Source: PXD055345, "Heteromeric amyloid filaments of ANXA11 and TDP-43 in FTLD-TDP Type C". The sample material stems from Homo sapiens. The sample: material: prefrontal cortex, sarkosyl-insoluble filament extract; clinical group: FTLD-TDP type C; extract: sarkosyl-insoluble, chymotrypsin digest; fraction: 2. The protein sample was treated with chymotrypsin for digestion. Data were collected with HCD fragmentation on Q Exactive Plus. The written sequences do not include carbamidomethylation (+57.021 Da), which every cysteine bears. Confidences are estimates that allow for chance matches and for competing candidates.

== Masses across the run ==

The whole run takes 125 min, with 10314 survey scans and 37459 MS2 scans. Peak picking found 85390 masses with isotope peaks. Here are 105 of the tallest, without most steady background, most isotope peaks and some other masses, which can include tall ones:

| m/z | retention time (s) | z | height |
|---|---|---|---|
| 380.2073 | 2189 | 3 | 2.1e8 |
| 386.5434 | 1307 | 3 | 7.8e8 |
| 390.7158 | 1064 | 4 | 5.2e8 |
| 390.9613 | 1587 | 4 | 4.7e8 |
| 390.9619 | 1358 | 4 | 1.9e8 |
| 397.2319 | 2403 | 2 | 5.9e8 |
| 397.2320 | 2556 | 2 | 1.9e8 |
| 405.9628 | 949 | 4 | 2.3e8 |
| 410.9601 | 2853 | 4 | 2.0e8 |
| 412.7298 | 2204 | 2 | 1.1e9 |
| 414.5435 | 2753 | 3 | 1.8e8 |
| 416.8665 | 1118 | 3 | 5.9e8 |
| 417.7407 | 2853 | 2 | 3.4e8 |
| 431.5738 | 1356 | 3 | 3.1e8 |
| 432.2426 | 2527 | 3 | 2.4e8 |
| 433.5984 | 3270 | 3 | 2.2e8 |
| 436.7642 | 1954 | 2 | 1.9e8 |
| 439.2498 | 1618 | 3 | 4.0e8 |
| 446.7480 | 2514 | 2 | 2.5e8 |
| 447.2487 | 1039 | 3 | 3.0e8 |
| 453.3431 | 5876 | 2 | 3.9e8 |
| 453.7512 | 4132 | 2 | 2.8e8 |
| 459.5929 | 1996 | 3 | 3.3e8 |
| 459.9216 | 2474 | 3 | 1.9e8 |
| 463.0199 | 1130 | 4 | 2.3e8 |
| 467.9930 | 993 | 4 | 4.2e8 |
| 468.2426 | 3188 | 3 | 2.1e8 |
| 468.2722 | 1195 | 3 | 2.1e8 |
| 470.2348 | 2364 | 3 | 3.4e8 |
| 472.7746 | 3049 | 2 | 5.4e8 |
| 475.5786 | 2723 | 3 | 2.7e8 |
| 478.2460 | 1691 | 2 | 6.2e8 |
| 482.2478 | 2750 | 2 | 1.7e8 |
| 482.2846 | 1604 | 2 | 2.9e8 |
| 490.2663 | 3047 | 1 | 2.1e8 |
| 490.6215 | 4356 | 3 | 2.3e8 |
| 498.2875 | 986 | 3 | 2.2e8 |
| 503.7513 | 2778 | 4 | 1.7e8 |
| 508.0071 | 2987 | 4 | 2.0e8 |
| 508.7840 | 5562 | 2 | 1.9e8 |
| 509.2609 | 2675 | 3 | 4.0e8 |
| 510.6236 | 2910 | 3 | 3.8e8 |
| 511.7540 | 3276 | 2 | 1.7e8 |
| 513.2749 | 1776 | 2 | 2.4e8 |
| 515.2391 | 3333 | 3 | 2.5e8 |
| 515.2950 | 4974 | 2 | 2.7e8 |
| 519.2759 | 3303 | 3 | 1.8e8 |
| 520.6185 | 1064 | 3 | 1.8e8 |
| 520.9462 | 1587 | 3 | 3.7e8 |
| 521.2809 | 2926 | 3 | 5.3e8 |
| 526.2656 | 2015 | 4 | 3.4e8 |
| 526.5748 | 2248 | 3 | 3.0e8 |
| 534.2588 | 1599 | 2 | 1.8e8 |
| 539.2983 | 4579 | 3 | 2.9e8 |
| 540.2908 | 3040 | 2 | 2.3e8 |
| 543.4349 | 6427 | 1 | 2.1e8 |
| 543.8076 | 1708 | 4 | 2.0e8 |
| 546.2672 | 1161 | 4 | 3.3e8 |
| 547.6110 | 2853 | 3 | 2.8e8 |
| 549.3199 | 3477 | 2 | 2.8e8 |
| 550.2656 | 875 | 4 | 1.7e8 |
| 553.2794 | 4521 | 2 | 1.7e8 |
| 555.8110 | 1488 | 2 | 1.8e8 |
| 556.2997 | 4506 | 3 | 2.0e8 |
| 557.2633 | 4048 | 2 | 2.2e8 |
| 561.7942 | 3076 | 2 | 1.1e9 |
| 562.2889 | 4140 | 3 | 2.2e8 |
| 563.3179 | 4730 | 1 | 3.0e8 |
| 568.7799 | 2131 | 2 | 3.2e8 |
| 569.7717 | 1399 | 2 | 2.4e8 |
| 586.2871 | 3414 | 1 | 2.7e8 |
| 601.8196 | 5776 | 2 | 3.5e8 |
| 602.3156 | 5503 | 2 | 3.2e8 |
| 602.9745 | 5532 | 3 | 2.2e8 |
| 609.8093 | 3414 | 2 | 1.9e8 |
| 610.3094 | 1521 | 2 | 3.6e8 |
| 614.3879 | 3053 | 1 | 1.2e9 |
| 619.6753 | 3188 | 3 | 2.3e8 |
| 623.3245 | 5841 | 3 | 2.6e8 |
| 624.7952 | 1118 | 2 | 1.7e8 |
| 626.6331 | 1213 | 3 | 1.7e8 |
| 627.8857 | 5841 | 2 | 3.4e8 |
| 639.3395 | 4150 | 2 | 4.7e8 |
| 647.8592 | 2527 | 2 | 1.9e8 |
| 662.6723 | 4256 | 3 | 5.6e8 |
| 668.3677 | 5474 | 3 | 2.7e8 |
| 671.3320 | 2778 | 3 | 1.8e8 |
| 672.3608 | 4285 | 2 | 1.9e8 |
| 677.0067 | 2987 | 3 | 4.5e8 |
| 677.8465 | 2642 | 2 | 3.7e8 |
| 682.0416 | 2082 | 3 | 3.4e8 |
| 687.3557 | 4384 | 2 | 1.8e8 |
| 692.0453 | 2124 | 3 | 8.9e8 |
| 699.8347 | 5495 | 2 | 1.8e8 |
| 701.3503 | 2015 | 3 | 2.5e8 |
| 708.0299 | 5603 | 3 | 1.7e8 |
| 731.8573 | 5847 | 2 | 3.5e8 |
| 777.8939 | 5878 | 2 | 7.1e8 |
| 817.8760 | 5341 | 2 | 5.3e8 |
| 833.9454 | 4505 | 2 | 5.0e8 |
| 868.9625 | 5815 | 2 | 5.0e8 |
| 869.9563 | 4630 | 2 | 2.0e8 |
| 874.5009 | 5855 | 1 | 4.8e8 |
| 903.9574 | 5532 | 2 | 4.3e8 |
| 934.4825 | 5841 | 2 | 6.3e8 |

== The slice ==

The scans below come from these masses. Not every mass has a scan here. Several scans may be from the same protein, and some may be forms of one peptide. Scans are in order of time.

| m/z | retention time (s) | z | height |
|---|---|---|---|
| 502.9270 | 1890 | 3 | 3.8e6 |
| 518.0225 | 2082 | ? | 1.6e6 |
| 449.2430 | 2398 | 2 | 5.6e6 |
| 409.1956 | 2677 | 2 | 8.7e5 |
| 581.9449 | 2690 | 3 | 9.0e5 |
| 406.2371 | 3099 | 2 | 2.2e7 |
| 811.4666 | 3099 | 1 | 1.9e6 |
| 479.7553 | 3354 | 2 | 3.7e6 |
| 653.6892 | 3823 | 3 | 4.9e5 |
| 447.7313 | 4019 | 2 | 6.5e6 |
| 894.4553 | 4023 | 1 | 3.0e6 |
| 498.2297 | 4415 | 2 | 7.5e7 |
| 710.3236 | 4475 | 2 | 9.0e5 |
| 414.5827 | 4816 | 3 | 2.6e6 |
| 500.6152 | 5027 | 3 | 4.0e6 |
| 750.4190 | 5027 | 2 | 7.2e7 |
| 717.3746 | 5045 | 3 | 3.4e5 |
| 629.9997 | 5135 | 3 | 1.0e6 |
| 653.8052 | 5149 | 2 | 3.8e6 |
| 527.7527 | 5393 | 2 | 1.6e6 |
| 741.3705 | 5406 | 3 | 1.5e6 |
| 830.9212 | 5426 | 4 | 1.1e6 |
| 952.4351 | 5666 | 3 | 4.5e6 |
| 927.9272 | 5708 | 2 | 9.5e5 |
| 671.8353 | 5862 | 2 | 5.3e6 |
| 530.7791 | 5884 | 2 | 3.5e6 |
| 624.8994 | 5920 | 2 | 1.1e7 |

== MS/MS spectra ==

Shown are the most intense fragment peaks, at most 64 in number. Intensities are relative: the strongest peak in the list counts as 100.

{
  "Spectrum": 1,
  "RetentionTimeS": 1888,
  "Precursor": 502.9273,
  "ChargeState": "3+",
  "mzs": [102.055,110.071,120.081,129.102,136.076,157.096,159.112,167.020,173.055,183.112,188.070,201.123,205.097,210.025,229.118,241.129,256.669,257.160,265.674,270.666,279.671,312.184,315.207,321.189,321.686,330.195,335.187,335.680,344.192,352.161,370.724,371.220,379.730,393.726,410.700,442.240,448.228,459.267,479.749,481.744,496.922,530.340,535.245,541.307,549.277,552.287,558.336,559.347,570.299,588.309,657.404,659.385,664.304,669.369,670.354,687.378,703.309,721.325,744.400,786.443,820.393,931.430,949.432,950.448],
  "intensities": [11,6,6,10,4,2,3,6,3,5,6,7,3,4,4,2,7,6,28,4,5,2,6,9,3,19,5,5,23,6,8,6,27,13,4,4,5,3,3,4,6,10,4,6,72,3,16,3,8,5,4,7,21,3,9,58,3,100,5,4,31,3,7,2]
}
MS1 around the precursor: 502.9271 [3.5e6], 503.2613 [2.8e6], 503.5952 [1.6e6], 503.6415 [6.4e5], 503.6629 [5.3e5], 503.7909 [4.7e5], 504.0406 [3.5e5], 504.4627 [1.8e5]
Ions assigned:
  102.055 imm E
  129.102 internal VG-CO
  157.096 internal VG
  173.055 internal GD
  201.123 internal VE-CO
  205.097 y1
  229.118 internal VE
  270.666 b5-H2O(2+)
  279.671 b5(2+)
  335.187 b6-H2O(2+)
  335.680 b6-NH3(2+)
  344.192 b6(2+)
  352.161 y6-H2O(2+)
  393.726 b7(2+)
  410.700 y7(2+)
  442.240 b4-NH3
  448.228 y3
  459.267 b4
  479.749 b9(2+)
  496.922 prec-H2O(3+)
  530.340 a5
  541.307 b5-NH3
  549.277 y4
  558.336 b5
  659.385 a6
  664.304 y5
  669.369 b6-H2O
  670.354 b6-NH3
  687.378 b6
  703.309 y6-H2O
  721.325 y6
  786.443 b7
  820.393 y7
  931.430 y8-H2O
  949.432 y8
Peptide candidates:
1. KRSSVEVGDTRSW (almost certain, 99%)
Source protein: Gamma-aminobutyric acid receptor subunit gamma-2 (GABRG2, P18507)

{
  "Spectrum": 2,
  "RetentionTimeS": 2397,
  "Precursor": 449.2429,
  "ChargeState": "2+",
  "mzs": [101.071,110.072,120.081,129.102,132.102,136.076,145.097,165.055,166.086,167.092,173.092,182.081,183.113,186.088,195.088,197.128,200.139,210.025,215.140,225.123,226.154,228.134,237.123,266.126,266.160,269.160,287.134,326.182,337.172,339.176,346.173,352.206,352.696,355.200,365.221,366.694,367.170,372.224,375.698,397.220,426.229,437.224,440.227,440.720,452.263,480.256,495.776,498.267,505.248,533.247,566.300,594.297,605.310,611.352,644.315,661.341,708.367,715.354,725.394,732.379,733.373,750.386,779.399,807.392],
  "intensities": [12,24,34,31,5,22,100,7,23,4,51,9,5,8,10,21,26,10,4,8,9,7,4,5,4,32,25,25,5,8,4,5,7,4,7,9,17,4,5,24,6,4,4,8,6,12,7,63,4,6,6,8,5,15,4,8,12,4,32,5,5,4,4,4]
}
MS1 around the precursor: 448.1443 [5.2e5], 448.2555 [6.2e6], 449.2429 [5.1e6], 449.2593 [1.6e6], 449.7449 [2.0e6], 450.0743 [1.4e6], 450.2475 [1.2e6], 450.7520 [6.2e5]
Ions assigned:
  110.072 imm H
  132.102 y1
  145.097 a2
  167.092 internal GH-CO
  173.092 b2
  186.088 internal AN
  195.088 internal GH
  197.128 internal IT-H2O
  200.139 internal NI-CO
  215.140 internal IT
  228.134 internal NI
  266.126 internal AGH
  269.160 y2
  287.134 b3
  326.182 y3
  367.170 internal TAGH
  397.220 y4
  480.256 y5-H2O
  498.267 y5
  611.352 y6
  708.367 y7-NH3
  725.394 y7
  779.399 y8-NH3
Peptide candidates:
1. TANITAGHL (almost certain, 99%)
Source protein: ATP synthase F(0) complex subunit a (MT-ATP6, P00846)

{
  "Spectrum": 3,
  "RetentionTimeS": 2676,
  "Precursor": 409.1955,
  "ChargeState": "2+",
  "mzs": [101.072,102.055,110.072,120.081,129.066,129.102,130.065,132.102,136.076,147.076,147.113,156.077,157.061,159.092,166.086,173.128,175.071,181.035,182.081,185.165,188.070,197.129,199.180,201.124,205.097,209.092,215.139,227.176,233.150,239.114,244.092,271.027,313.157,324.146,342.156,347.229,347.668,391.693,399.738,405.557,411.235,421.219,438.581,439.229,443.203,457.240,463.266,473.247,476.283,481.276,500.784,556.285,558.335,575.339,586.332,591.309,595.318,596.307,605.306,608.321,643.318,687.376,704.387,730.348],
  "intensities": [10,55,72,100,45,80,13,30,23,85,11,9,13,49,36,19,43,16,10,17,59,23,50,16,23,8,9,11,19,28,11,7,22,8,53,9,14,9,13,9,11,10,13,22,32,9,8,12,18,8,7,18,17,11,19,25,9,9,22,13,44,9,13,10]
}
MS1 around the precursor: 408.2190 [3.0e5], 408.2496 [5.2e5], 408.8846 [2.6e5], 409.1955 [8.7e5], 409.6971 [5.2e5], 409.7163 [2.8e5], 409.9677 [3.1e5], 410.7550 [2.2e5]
Ions assigned:
  110.072 imm H
  147.076 a2
  157.061 b2-H2O
  159.092 imm W
  175.071 b2
  205.097 y1
  244.092 b3-H2O
  313.157 y5-H2O(2+)
  324.146 y2-H2O
  342.156 y2
  439.229 internal SLTH
  443.203 y3
  556.285 y4
  643.318 y5
  730.348 y6
Peptide candidates:
1. SSSLTHW (almost certain, 98%)
Source protein: Ragulator complex protein LAMTOR1 (LAMTOR1, Q6IAA8)

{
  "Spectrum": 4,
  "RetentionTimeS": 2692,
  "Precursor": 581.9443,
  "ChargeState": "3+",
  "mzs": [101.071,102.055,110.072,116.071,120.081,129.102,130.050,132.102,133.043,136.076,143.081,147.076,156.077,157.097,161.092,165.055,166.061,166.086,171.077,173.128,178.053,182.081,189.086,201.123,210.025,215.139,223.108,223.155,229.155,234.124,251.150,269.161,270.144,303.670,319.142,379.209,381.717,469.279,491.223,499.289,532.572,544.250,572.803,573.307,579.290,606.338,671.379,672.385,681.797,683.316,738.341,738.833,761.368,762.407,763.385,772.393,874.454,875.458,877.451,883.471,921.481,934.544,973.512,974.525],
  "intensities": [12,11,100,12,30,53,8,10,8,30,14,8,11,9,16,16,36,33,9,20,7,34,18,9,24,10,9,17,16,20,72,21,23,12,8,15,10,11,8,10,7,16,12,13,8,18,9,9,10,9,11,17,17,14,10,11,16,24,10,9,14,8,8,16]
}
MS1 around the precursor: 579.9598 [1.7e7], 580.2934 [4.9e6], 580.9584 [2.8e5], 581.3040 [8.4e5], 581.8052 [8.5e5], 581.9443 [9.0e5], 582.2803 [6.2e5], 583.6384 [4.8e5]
Ions assigned:
  101.071 imm Q
  102.055 imm E
  110.072 imm H
  132.102 y1
  133.043 imm C(cam)
  223.155 a2
  251.150 b2
  269.161 y2
  303.670 y5(2+)
  379.209 b3
  381.717 y7(2+)
  469.279 y4
  544.250 y14(3+)
  579.290 b5
  606.338 y5
  681.797 b12(2+)
  683.316 y12(2+)
  738.341 b13(2+)
  738.833 y13-NH3(2+)
  877.451 y8
Peptide candidates:
1. IHQAECQDGVHSLHL (almost certain, 99%)
Source protein: Ribosomal oxygenase 1 (RIOX1, Q9H6W3)

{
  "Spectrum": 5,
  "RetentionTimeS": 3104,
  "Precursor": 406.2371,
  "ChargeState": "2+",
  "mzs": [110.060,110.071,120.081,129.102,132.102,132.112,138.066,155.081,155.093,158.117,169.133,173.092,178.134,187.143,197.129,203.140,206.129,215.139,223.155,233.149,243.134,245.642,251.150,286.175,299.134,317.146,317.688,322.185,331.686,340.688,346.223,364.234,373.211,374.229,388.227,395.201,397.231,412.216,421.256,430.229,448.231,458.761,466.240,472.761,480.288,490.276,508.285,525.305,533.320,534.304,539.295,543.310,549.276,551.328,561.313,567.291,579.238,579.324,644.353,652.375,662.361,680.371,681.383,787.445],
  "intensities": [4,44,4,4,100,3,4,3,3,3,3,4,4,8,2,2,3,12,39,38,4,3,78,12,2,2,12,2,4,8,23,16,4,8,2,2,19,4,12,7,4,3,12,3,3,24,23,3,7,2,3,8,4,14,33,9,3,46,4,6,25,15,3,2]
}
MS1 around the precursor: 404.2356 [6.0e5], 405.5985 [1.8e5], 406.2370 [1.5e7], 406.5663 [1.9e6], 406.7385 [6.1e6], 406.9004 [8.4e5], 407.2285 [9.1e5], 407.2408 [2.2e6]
Ions assigned:
  110.071 imm H
  132.102 y1
  155.081 internal AT-H2O
  173.092 internal AT
  215.139 y2-H2O
  223.155 a2
  233.149 y2
  245.642 b5-H2O(2+)
  251.150 b2
  286.175 y3-H2O
  317.146 internal GSAT
  331.686 b7-H2O(2+)
  340.688 b7(2+)
  346.223 b3-H2O
  364.234 b3
  373.211 y4-H2O
  397.231 prec-H2O(2+)
  421.256 b4
  430.229 y5-H2O
  480.288 a5
  490.276 b5-H2O
  508.285 b5
  543.310 y6-H2O
  551.328 a6
  579.324 b6
  652.375 a7
  662.361 b7-H2O
  680.371 b7
Peptide candidates:
1. HLIGSATL (almost certain, 98%)
Source protein: ATP synthase F(0) complex subunit a (MT-ATP6, P00846)

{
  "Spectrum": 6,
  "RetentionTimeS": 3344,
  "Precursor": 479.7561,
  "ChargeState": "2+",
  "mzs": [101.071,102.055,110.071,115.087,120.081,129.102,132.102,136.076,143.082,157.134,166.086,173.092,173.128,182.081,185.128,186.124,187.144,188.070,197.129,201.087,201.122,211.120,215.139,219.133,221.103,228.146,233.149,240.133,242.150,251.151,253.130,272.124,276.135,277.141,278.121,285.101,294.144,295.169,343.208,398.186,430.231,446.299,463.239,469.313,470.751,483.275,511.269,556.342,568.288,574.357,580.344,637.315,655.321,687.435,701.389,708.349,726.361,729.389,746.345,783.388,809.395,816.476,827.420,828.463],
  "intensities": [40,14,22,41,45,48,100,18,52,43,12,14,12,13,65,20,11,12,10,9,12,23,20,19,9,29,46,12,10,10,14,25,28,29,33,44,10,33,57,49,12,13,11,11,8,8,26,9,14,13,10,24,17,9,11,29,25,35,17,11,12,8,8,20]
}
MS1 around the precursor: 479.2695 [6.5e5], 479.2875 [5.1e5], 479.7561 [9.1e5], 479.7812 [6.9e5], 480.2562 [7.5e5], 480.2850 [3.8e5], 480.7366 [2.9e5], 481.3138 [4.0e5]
Relative to scan 5, the neutral mass is about 147.04 Da heavier. Shared peaks include that scan's y1 and y2. Moved by the same mass: that scan's b2 to 398.186 (b3 here), b3 to 511.269 (b4 here), b4 to 568.288 (b5 here), b5 to 655.321 (b6 here), b6 to 726.361 (b7 here).
Ions assigned:
  110.071 imm H
  132.102 y1
  215.139 y2-H2O
  221.103 b2-CH4SO
  233.149 y2
  285.101 b2
  398.186 b3
  430.231 y5-H2O
  470.751 prec-H2O(2+)
  483.275 a4
  511.269 b4
  568.288 b5
  637.315 b6-H2O
  655.321 b6
  708.349 b7-H2O
  726.361 b7
  809.395 b8-H2O
Peptide candidates:
1. M(+15.99)HLIGSATL (almost certain, 99%)
Source protein: ATP synthase F(0) complex subunit a (MT-ATP6, P00846)

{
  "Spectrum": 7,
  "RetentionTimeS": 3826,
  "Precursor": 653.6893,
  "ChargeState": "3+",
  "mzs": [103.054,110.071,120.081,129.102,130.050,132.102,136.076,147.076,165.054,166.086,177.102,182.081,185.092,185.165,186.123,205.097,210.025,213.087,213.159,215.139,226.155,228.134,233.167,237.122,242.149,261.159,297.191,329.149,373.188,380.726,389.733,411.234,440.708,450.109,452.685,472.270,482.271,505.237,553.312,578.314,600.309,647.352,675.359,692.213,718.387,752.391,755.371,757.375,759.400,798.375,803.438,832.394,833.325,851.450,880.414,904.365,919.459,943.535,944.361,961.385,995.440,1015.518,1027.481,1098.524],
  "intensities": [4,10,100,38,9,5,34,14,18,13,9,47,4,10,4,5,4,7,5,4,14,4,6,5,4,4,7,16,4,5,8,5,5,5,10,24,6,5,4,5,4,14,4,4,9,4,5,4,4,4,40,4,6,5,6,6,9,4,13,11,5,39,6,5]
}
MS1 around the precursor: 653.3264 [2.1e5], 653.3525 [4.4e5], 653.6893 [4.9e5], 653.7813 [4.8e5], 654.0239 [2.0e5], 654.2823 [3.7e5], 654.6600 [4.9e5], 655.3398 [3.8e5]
Ions assigned:
  120.081 imm F
  166.086 y1
  233.167 a2
  237.122 y2
  261.159 b2
  297.191 internal PKA
  411.234 internal PANK
  472.270 y9(2+)
  482.271 internal PANKA
  578.314 y11(2+)
  647.352 y6
  718.387 y7
  803.438 b7
  943.535 y9
  1015.518 b9
Peptide candidates:
1. FLLARSDPDPKAPANKAF via the M+1 peak (highly likely, 90%)
Source protein: Medium-chain specific acyl-CoA dehydrogenase, mitochondrial (ACADM, P11310)

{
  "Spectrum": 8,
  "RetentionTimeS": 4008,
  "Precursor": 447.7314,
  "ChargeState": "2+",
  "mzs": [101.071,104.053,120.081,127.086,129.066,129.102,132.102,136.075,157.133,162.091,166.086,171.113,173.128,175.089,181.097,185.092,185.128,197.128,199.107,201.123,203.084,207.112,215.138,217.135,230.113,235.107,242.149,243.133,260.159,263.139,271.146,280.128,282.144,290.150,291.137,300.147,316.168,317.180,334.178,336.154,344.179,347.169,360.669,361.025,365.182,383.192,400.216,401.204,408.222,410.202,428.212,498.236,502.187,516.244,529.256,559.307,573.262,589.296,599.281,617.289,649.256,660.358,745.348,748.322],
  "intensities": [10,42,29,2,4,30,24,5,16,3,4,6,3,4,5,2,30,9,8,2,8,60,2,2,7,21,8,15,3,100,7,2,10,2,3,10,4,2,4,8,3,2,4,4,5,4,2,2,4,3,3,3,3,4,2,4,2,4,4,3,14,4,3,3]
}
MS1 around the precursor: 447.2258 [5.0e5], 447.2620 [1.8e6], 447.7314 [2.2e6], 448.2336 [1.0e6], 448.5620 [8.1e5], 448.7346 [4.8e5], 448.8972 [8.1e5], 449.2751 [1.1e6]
Ions assigned:
  101.071 imm Q
  120.081 imm F
  132.102 y1
  207.112 a2
  235.107 b2
  242.149 y2-H2O
  243.133 y2-NH3
  260.159 y2
  336.154 b3
  344.179 y3-NH3
  401.204 internal TPTT
  428.212 internal PTTQ
  516.244 b5-H2O
  559.307 y5
  617.289 b6-H2O
  660.358 y6
  745.348 b7-H2O
Peptide candidates:
1. SFTPTTQL (almost certain, 98%)
Source protein: ATP synthase F(0) complex subunit a (MT-ATP6, P00846)

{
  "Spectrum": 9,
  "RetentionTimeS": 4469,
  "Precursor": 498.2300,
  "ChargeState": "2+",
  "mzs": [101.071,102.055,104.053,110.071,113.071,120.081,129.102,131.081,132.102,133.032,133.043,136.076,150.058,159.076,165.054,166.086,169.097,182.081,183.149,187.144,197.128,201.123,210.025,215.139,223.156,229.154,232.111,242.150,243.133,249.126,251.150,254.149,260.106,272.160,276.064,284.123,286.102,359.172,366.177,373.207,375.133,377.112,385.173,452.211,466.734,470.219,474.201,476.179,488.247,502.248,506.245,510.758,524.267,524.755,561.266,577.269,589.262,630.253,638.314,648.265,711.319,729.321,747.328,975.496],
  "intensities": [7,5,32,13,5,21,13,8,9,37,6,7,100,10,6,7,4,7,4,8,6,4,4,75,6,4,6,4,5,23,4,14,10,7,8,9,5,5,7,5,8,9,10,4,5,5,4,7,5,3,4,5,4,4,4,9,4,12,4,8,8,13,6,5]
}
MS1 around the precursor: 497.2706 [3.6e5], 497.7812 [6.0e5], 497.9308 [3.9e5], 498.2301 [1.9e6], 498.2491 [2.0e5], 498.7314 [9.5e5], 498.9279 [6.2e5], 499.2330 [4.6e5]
Ions assigned: none made
Peptide candidates: unidentified

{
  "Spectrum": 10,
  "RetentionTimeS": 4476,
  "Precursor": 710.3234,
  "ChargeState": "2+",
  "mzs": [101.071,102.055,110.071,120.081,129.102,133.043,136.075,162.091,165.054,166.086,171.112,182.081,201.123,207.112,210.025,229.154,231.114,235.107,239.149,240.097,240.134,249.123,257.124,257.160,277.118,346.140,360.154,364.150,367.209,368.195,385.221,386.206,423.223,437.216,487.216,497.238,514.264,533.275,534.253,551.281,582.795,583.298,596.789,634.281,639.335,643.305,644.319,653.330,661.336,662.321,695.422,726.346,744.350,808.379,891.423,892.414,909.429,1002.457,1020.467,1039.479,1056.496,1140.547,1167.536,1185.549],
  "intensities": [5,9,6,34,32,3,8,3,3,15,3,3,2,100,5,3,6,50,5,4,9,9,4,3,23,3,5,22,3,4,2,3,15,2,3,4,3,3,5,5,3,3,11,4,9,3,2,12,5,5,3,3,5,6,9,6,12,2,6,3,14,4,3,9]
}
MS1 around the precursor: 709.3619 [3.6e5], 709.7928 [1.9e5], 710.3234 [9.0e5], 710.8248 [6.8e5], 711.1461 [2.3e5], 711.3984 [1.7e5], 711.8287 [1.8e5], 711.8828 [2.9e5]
Ions assigned:
  101.071 imm Q
  102.055 imm E
  120.081 imm F
  166.086 y1
  207.112 a2
  231.114 internal FT-H2O
  235.107 b2
  249.123 internal FT
  257.124 internal QQ
  257.160 internal QK
  277.118 y2-H2O
  346.140 b3-H2O
  364.150 b3
  385.221 internal QQK
  423.223 y3
  487.216 internal TEQQ
  514.264 internal EQQK
  533.275 y4-H2O
  534.253 y4-NH3
  551.281 y4
  808.379 y6
  891.423 y7-H2O
  909.429 y7
  1039.479 y8-NH3
  1056.496 y8
  1167.536 y9-H2O
  1185.549 y9
Peptide candidates:
1. SFEFTEQQKEF (almost certain, 99%)
Source protein: Medium-chain specific acyl-CoA dehydrogenase, mitochondrial (ACADM, P11310)

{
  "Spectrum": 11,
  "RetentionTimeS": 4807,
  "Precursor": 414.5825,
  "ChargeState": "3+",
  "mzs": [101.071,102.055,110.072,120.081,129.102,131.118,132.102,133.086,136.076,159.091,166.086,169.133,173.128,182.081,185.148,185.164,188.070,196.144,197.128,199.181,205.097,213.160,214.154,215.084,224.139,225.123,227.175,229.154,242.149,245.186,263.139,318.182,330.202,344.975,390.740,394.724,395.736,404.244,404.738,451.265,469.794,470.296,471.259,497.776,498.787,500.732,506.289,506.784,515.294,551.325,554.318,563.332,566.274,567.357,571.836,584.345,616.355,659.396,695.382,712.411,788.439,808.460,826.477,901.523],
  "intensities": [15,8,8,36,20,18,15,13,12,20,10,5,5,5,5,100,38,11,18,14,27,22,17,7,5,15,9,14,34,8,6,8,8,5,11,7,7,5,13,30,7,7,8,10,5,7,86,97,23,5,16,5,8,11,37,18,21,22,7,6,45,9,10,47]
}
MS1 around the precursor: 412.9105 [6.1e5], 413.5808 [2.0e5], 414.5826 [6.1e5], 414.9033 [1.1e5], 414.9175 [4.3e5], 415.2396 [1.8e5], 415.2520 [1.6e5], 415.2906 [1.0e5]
Ions assigned:
  101.071 imm Q
  102.055 imm E
  159.091 imm W
  185.164 a2
  205.097 y1
  213.160 b2
  214.154 internal LQ-CO
  242.149 internal LQ
  318.182 y2
  330.202 y5(2+)
  394.724 y6(2+)
  451.265 y7(2+)
  506.289 y8-H2O(2+)
  506.784 y8-NH3(2+)
  515.294 y8(2+)
  571.836 y9(2+)
  659.396 y5
  788.439 y6
  901.523 y7
Peptide candidates:
1. VLQLEGRKLW (almost certain, 99%)
Source protein: Ribosomal oxygenase 1 (RIOX1, Q9H6W3)

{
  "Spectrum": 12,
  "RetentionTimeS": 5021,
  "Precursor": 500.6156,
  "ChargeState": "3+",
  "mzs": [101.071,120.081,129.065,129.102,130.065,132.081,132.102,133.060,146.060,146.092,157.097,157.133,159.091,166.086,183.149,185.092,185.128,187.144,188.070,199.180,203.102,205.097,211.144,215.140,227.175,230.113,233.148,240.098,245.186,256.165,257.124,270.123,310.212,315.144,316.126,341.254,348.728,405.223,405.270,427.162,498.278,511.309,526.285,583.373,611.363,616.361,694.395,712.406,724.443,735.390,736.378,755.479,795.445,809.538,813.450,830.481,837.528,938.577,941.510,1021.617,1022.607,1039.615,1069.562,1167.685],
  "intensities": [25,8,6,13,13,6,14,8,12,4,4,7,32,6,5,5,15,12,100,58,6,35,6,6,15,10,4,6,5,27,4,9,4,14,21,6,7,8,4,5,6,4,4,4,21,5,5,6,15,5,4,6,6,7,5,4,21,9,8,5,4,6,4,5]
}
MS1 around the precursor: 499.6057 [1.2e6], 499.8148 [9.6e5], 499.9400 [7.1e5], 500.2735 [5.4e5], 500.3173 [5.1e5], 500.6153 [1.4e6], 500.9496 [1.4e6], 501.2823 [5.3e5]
Ions assigned:
  101.071 imm Q
  159.091 imm W
  199.180 a2
  205.097 y1
  227.175 b2
  315.144 y2-H2O
  316.126 y2-NH3
  498.278 internal INNR
  511.309 b9-H2O(2+)
  611.363 b5
  724.443 b6
  809.538 a7
  837.528 b7
  938.577 b8
  1021.617 b9-H2O
  1022.607 b9-NH3
  1039.615 b9
  1167.685 b10
Peptide candidates:
1. LINNRLITTQQW (almost certain, 99%)
Source protein: ATP synthase F(0) complex subunit a (MT-ATP6, P00846)

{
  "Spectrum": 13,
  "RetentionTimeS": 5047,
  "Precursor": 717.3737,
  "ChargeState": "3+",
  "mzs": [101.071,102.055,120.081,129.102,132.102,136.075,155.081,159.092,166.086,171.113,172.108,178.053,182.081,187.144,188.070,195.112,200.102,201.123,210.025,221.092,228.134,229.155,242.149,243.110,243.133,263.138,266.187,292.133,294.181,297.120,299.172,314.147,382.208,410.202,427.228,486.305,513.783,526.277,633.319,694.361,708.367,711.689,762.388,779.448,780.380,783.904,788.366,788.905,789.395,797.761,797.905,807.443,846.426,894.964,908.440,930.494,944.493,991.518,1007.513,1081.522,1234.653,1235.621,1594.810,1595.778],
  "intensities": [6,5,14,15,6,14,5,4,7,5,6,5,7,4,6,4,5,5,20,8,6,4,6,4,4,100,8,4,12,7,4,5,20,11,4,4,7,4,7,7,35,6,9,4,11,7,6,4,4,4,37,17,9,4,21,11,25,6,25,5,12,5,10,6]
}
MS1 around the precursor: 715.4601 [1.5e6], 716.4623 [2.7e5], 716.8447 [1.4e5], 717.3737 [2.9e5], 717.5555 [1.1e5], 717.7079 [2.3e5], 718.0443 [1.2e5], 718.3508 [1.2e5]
Ions assigned:
  120.081 imm F
  166.086 y1
  263.138 y2
  294.181 internal PPV
  526.277 b6
  694.361 b8
  711.689 prec-NH3(3+)
  762.388 b17(2+)
  779.448 a9
  788.905 b18-H2O(2+)
  789.395 b18-NH3(2+)
  797.905 b18(2+)
  807.443 b9
  846.426 b19(2+)
  894.964 b20(2+)
  944.493 b21(2+)
  991.518 b11
  1594.810 b18
Peptide candidates:
1. SGRGPAPAIPSPGPHSGAPPVPF (highly likely, 90%)
Source protein: Dynamin-3 (DNM3, Q9UQ16)

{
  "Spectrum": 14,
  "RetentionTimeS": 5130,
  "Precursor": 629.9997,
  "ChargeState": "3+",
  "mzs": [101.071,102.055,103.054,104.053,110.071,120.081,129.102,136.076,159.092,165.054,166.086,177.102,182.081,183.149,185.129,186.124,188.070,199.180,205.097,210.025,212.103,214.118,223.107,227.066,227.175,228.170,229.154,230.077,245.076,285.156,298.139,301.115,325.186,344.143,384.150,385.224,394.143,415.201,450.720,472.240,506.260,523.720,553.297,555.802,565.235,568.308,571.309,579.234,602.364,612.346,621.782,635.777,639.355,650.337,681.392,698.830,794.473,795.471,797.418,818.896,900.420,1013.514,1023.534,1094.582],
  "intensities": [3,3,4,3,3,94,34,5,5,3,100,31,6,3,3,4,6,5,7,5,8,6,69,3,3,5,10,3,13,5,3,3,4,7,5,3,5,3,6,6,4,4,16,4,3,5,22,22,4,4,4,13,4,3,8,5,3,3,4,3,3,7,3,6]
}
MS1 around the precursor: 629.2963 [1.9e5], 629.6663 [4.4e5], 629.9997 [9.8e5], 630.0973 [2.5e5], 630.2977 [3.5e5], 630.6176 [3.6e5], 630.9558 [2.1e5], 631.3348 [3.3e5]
Ions assigned:
  102.055 a1
  120.081 imm F
  166.086 y1
  186.124 internal NV-CO
  199.180 internal LI-CO
  205.097 y2-H2O
  214.118 internal NV
  223.107 y2
  227.066 b2-H2O
  227.175 internal LI
  228.170 internal VK
  230.077 internal GDG
  245.076 b2
  301.115 internal GDGA
  344.143 b3
  472.240 b4
  553.297 b5-H2O
  568.308 internal PKENV
  571.309 b5
  650.337 y13-NH3(2+)
  681.392 internal PKENVL
Peptide candidates:
1. EDVKVPKENVLIGDGAGF via the M+1 peak (highly likely, 90%)
Source protein: Medium-chain specific acyl-CoA dehydrogenase, mitochondrial (ACADM, P11310)

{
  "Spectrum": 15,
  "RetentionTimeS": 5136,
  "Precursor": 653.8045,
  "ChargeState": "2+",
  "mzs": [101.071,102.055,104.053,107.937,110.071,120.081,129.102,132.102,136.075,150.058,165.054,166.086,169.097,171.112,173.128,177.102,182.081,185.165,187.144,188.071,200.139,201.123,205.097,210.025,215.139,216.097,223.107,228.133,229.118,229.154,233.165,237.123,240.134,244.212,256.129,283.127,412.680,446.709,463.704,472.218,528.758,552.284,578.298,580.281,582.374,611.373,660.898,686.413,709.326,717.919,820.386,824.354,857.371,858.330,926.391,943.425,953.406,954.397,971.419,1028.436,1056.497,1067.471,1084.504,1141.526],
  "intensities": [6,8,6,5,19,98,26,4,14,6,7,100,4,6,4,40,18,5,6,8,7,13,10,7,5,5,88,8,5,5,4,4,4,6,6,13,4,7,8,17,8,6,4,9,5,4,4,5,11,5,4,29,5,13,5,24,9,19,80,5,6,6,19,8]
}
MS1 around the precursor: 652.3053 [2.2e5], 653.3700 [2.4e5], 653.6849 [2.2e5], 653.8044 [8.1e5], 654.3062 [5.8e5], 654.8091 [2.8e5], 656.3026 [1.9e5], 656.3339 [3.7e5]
Ions assigned:
  102.055 imm E
  110.071 imm H
  120.081 imm F
  166.086 y1
  171.112 internal IG
  200.139 a2
  205.097 y2-H2O
  216.097 internal NT
  223.107 y2
  228.133 b2
  412.680 b7(2+)
  552.284 a5
  580.281 b5
  709.326 b6
  824.354 b7
  943.425 a8
  953.406 b8-H2O
  954.397 b8-NH3
  971.419 b8
  1067.471 b9-NH3
  1084.504 b9
  1141.526 b10
Peptide candidates:
1. INTNHEDFIGF (almost certain, 98%)
Source protein: Dynamin-3 (DNM3, Q9UQ16) (or a close relative)

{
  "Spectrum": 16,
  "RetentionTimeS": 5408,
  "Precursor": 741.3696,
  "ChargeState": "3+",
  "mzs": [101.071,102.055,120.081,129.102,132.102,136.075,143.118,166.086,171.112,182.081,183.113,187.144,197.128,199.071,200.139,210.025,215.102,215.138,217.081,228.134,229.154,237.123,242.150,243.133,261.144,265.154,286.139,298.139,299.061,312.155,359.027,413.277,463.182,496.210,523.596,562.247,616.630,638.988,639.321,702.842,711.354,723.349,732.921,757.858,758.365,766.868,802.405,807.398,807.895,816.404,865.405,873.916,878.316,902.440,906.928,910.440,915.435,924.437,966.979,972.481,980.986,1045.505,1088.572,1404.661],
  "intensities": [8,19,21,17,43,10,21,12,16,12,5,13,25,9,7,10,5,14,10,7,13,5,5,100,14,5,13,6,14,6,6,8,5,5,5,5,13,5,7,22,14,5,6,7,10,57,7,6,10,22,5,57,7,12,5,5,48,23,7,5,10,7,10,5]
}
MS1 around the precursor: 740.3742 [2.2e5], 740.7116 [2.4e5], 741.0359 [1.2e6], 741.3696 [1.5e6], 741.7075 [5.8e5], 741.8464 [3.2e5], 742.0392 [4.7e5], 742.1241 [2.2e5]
Ions assigned:
  101.071 imm Q
  102.055 imm E
  120.081 imm F
  132.102 y1
  143.118 a2
  171.112 b2
  187.144 internal TL-CO
  197.128 internal TL-H2O
  199.071 internal DT-H2O
  200.139 internal QV-CO
  215.102 internal VD
  215.138 internal TL
  217.081 internal DT
  228.134 internal QV
  243.133 y2-H2O
  261.144 y2
  286.139 b3
  562.247 b5
  702.842 b13(2+)
  757.858 b14-H2O(2+)
  758.365 b14-H2O(2+) iso1
  766.868 b14(2+)
  807.398 b15-H2O(2+)
  807.895 b15-NH3(2+)
  816.404 b15(2+)
  865.405 b16-NH3(2+)
  873.916 b16(2+)
  915.435 y8-NH3
  924.437 b17(2+)
  980.986 b18(2+)
  1045.505 b19(2+)
  1088.572 b9
  1404.661 b13
Peptide candidates:
1. AVDFEKRIEGSGDQVDTLEL via the M+1 peak (almost certain, 99%)
Source protein: Dynamin-3 (DNM3, Q9UQ16)

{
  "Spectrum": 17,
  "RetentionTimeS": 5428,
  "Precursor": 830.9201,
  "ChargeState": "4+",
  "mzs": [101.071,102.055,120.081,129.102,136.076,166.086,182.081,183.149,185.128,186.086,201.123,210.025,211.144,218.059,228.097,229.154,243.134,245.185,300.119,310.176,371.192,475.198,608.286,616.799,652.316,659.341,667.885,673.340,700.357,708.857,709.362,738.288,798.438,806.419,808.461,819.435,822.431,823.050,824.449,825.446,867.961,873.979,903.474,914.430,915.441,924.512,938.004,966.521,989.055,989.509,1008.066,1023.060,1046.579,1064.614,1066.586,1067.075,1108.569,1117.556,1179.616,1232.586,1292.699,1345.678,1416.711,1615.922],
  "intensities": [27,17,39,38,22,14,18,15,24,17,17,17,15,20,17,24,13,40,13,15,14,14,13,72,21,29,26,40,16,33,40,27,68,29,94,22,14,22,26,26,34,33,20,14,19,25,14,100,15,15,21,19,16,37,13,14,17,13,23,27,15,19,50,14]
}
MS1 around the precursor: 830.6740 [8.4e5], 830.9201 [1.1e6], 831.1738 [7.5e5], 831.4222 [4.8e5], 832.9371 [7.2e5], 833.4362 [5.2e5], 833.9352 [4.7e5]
Ions assigned:
  101.071 imm Q
  102.055 imm E
  136.076 imm Y
  182.081 y1
  218.059 b2
  310.176 y2
  371.192 internal AIEG
  475.198 b5
  808.461 y14(2+)
  873.979 y15(2+)
  938.004 y16(2+)
  966.521 y17(2+)
  1023.060 y18(2+)
  1066.586 y19(2+)
  1108.569 y9
  1179.616 y10
  1292.699 y11
  1615.922 y14
Peptide candidates:
1. GCTGVQTAIEGN(+0.98)SLGQMPIIIAGNDQQKKKY (about even, 60%)
2. GCTGVQ(+0.98)TAIEGNSLGQMPIIIAGNDQQKKKY (less likely, 20%)
3. GCTGVQTAIEGNSLGQMPIIIAGNDQQKKKY via the M+1 peak (less likely, 10%)
Source protein: Medium-chain specific acyl-CoA dehydrogenase, mitochondrial (ACADM, P11310)

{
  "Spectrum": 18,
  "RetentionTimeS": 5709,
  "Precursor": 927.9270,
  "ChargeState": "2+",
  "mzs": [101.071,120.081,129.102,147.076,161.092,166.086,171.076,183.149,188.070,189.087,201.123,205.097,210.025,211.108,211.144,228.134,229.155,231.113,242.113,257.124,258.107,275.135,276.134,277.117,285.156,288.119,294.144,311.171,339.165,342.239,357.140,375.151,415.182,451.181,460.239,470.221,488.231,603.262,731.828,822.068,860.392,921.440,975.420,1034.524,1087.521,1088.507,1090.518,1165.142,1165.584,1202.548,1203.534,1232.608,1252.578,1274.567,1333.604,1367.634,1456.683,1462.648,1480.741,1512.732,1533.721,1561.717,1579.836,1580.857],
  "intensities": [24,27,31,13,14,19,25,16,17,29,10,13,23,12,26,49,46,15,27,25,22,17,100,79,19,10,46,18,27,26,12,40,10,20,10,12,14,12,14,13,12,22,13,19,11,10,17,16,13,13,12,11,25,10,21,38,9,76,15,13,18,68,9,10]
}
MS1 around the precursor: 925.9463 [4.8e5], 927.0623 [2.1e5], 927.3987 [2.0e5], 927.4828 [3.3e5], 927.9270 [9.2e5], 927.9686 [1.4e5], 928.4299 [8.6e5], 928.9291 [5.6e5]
Ions assigned:
  101.071 imm Q
  120.081 imm F
  161.092 a2
  166.086 y1
  171.076 b2-H2O
  189.087 b2
  228.134 internal VQ
  242.113 b3-H2O
  276.134 y2-H2O
  277.117 y2-NH3
  288.119 internal TAD
  294.144 y2
  357.140 b4-H2O
  375.151 b4
  415.182 internal ADLD
  460.239 a5
  470.221 b5-H2O
  488.231 b5
  603.262 b6
  731.828 b13(2+)
  921.440 y7
  1034.524 y8
  1090.518 b10
  1333.604 b12
  1367.634 y11
  1462.648 b13
  1533.721 a14
  1561.717 b14
Peptide candidates:
1. STADLDSMLRNEEVQF (almost certain, 99%)
Source protein: Ribosomal oxygenase 1 (RIOX1, Q9H6W3)

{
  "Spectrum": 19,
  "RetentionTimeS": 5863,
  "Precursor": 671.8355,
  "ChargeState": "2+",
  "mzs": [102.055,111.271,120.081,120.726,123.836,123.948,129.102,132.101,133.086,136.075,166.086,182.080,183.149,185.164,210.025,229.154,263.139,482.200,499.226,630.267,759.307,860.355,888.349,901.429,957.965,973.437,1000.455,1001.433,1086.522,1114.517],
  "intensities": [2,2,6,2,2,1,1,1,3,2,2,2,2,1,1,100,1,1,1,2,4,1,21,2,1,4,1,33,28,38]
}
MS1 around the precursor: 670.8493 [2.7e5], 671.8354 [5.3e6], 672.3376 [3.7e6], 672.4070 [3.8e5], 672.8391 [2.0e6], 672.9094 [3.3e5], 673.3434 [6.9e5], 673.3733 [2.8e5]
Ions assigned:
  102.055 imm E
  132.101 y1
  229.154 y2
  482.200 b4-NH3
  499.226 b4
  630.267 b5
  759.307 b6
  860.355 a7
  888.349 b7
  973.437 a8
  1001.433 b8
  1086.522 a9
  1114.517 b9
Peptide candidates:
1. (+42.01)-GNREMEELIPL (almost certain, 99%)
Source protein: Dynamin-3 (DNM3, Q9UQ16)

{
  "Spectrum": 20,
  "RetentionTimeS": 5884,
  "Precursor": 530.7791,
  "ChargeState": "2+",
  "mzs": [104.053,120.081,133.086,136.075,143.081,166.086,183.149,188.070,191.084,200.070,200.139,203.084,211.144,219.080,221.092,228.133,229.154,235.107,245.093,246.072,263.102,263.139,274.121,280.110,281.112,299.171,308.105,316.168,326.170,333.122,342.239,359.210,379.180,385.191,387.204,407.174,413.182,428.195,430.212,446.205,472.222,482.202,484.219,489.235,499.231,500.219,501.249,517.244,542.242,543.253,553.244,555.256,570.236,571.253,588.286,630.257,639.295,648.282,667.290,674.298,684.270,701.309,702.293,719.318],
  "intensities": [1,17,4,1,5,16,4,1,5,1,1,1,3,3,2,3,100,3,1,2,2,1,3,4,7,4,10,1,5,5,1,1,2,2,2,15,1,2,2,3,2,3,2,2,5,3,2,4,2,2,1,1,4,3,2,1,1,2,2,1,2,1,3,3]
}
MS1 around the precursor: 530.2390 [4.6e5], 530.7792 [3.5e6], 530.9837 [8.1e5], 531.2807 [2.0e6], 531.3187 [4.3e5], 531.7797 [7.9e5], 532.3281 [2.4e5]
Ions assigned:
  104.053 imm M
  191.084 a2
  200.139 internal NL-CO
  203.084 internal AM
  211.144 y2-H2O
  219.080 b2
  228.133 internal NL
  229.154 y2
  274.121 internal AMA
  299.171 internal NLA
  316.168 internal LAM
  333.122 b3
  342.239 y3
  387.204 internal LAMA
  428.195 b4-H2O
  430.212 internal MNLA
  446.205 b4
  499.231 b5-H2O
  500.219 b5-NH3
  517.244 b5
  648.282 b6
  701.309 b7-H2O
  702.293 b7-NH3
  719.318 b7
Peptide candidates:
1. SMNLAMAIPL (almost certain, 99%)
Source protein: ATP synthase F(0) complex subunit a (MT-ATP6, P00846)

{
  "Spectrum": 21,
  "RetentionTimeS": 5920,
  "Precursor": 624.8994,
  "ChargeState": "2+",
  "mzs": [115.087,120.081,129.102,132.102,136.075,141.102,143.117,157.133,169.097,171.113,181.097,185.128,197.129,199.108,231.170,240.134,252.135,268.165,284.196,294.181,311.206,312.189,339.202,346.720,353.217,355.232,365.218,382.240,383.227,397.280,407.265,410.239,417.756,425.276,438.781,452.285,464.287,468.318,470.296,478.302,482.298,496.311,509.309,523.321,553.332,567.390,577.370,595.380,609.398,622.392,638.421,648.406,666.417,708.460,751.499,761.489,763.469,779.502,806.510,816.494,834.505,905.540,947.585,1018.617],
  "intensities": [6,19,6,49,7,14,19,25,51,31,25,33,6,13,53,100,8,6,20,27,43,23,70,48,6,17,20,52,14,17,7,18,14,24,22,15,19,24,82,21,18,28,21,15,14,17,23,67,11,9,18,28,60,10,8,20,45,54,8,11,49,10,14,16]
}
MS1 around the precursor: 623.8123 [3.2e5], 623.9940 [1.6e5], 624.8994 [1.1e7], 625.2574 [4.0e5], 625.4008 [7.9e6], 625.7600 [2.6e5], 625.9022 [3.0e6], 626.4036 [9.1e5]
Ions assigned:
  132.102 y1
  157.133 a2
  185.128 b2
  231.170 y2
  240.134 internal PAA
  268.165 internal GLP
  284.196 y3-H2O
  294.181 internal PTI-H2O
  312.189 internal PTI
  339.202 internal GLPA
  353.217 internal LPAA
  355.232 y4-H2O
  365.218 b4-H2O
  383.227 b4
  397.280 internal ILGL
  425.276 internal PTIL
  468.318 a5
  470.296 y5
  478.302 b5-H2O
  482.298 internal PTILG
  496.311 b5
  595.380 internal PTILGL
  609.398 b6
  638.421 a7
  648.406 b7-H2O
  666.417 b7
  761.489 b8-H2O
  779.502 b8
  947.585 b10
  1018.617 b11
Peptide candidates:
1. IAPTILGLPAAVL (almost certain, 99%)
Source protein: ATP synthase F(0) complex subunit a (MT-ATP6, P00846)

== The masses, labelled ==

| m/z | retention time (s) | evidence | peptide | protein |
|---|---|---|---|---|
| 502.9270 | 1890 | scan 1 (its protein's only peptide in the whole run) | KRSSVEVGDTRSW | GABRG2 (rests on one peptide) |
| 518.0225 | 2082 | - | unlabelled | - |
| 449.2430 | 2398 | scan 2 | TANITAGHL | MT-ATP6 |
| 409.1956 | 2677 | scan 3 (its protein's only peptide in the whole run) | SSSLTHW | LAMTOR1 (rests on one peptide) |
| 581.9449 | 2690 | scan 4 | IHQAECQDGVHSLHL | RIOX1 |
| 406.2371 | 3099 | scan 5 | HLIGSATL | MT-ATP6 |
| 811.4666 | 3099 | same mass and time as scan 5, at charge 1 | HLIGSATL | MT-ATP6 |
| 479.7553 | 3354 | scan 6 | M(+15.99)HLIGSATL | MT-ATP6 |
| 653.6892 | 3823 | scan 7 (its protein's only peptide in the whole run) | FLLARSDPDPKAPANKAF via the M+1 peak | ACADM (rests on one peptide) |
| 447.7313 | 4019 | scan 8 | SFTPTTQL | MT-ATP6 |
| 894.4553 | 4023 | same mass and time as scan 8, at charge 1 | SFTPTTQL | MT-ATP6 |
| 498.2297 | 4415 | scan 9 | unlabelled | - |
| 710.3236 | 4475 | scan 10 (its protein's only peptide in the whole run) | SFEFTEQQKEF | ACADM (rests on one peptide) |
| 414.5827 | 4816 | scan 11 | VLQLEGRKLW | RIOX1 |
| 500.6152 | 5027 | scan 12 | LINNRLITTQQW | MT-ATP6 |
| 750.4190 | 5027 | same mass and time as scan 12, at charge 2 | LINNRLITTQQW | MT-ATP6 |
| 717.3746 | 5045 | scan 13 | SGRGPAPAIPSPGPHSGAPPVPF | DNM3 |
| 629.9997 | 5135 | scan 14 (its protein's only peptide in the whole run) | EDVKVPKENVLIGDGAGF via the M+1 peak | ACADM (rests on one peptide) |
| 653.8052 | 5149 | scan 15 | INTNHEDFIGF | DNM3 (or a close relative) |
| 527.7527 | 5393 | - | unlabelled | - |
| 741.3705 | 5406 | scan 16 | AVDFEKRIEGSGDQVDTLEL via the M+1 peak | DNM3 |
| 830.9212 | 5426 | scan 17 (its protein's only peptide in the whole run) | GCTGVQTAIEGN(+0.98)SLGQMPIIIAGNDQQKKKY (uncertain) | ACADM (rests on one peptide) |
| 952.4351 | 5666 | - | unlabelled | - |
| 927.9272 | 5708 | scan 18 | STADLDSMLRNEEVQF | RIOX1 |
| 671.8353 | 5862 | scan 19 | (+42.01)-GNREMEELIPL | DNM3 |
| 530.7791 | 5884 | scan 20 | SMNLAMAIPL | MT-ATP6 |
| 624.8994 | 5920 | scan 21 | IAPTILGLPAAVL | MT-ATP6 |

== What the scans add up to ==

- Scans 2, 5, 6, 8, 12, 20 and 21: 7 peptides of ATP synthase F(0) complex subunit a (MT-ATP6, P00846). These scans cover residues 10-22, 37-48, 91-108, 161-169 and 171-179 of its 226 residues.
- Scans 4, 11 and 18: 3 peptides of Ribosomal oxygenase 1 (RIOX1, Q9H6W3). These scans cover residues 243-258, 348-357 and 404-418 of its 641 residues.
- Scans 7, 10, 14 and 17: 4 peptides of Medium-chain specific acyl-CoA dehydrogenase, mitochondrial (ACADM, P11310). These scans cover residues 38-48, 115-145, 202-219 and 253-270 of its 421 residues.
- Scans 13, 15, 16 and 19: 4 peptides of Dynamin-3 (DNM3, Q9UQ16). These scans cover residues 2-12, 337-356, 486-496 and 791-813 of its 869 residues. 1 of the peptides could also come from a close relative.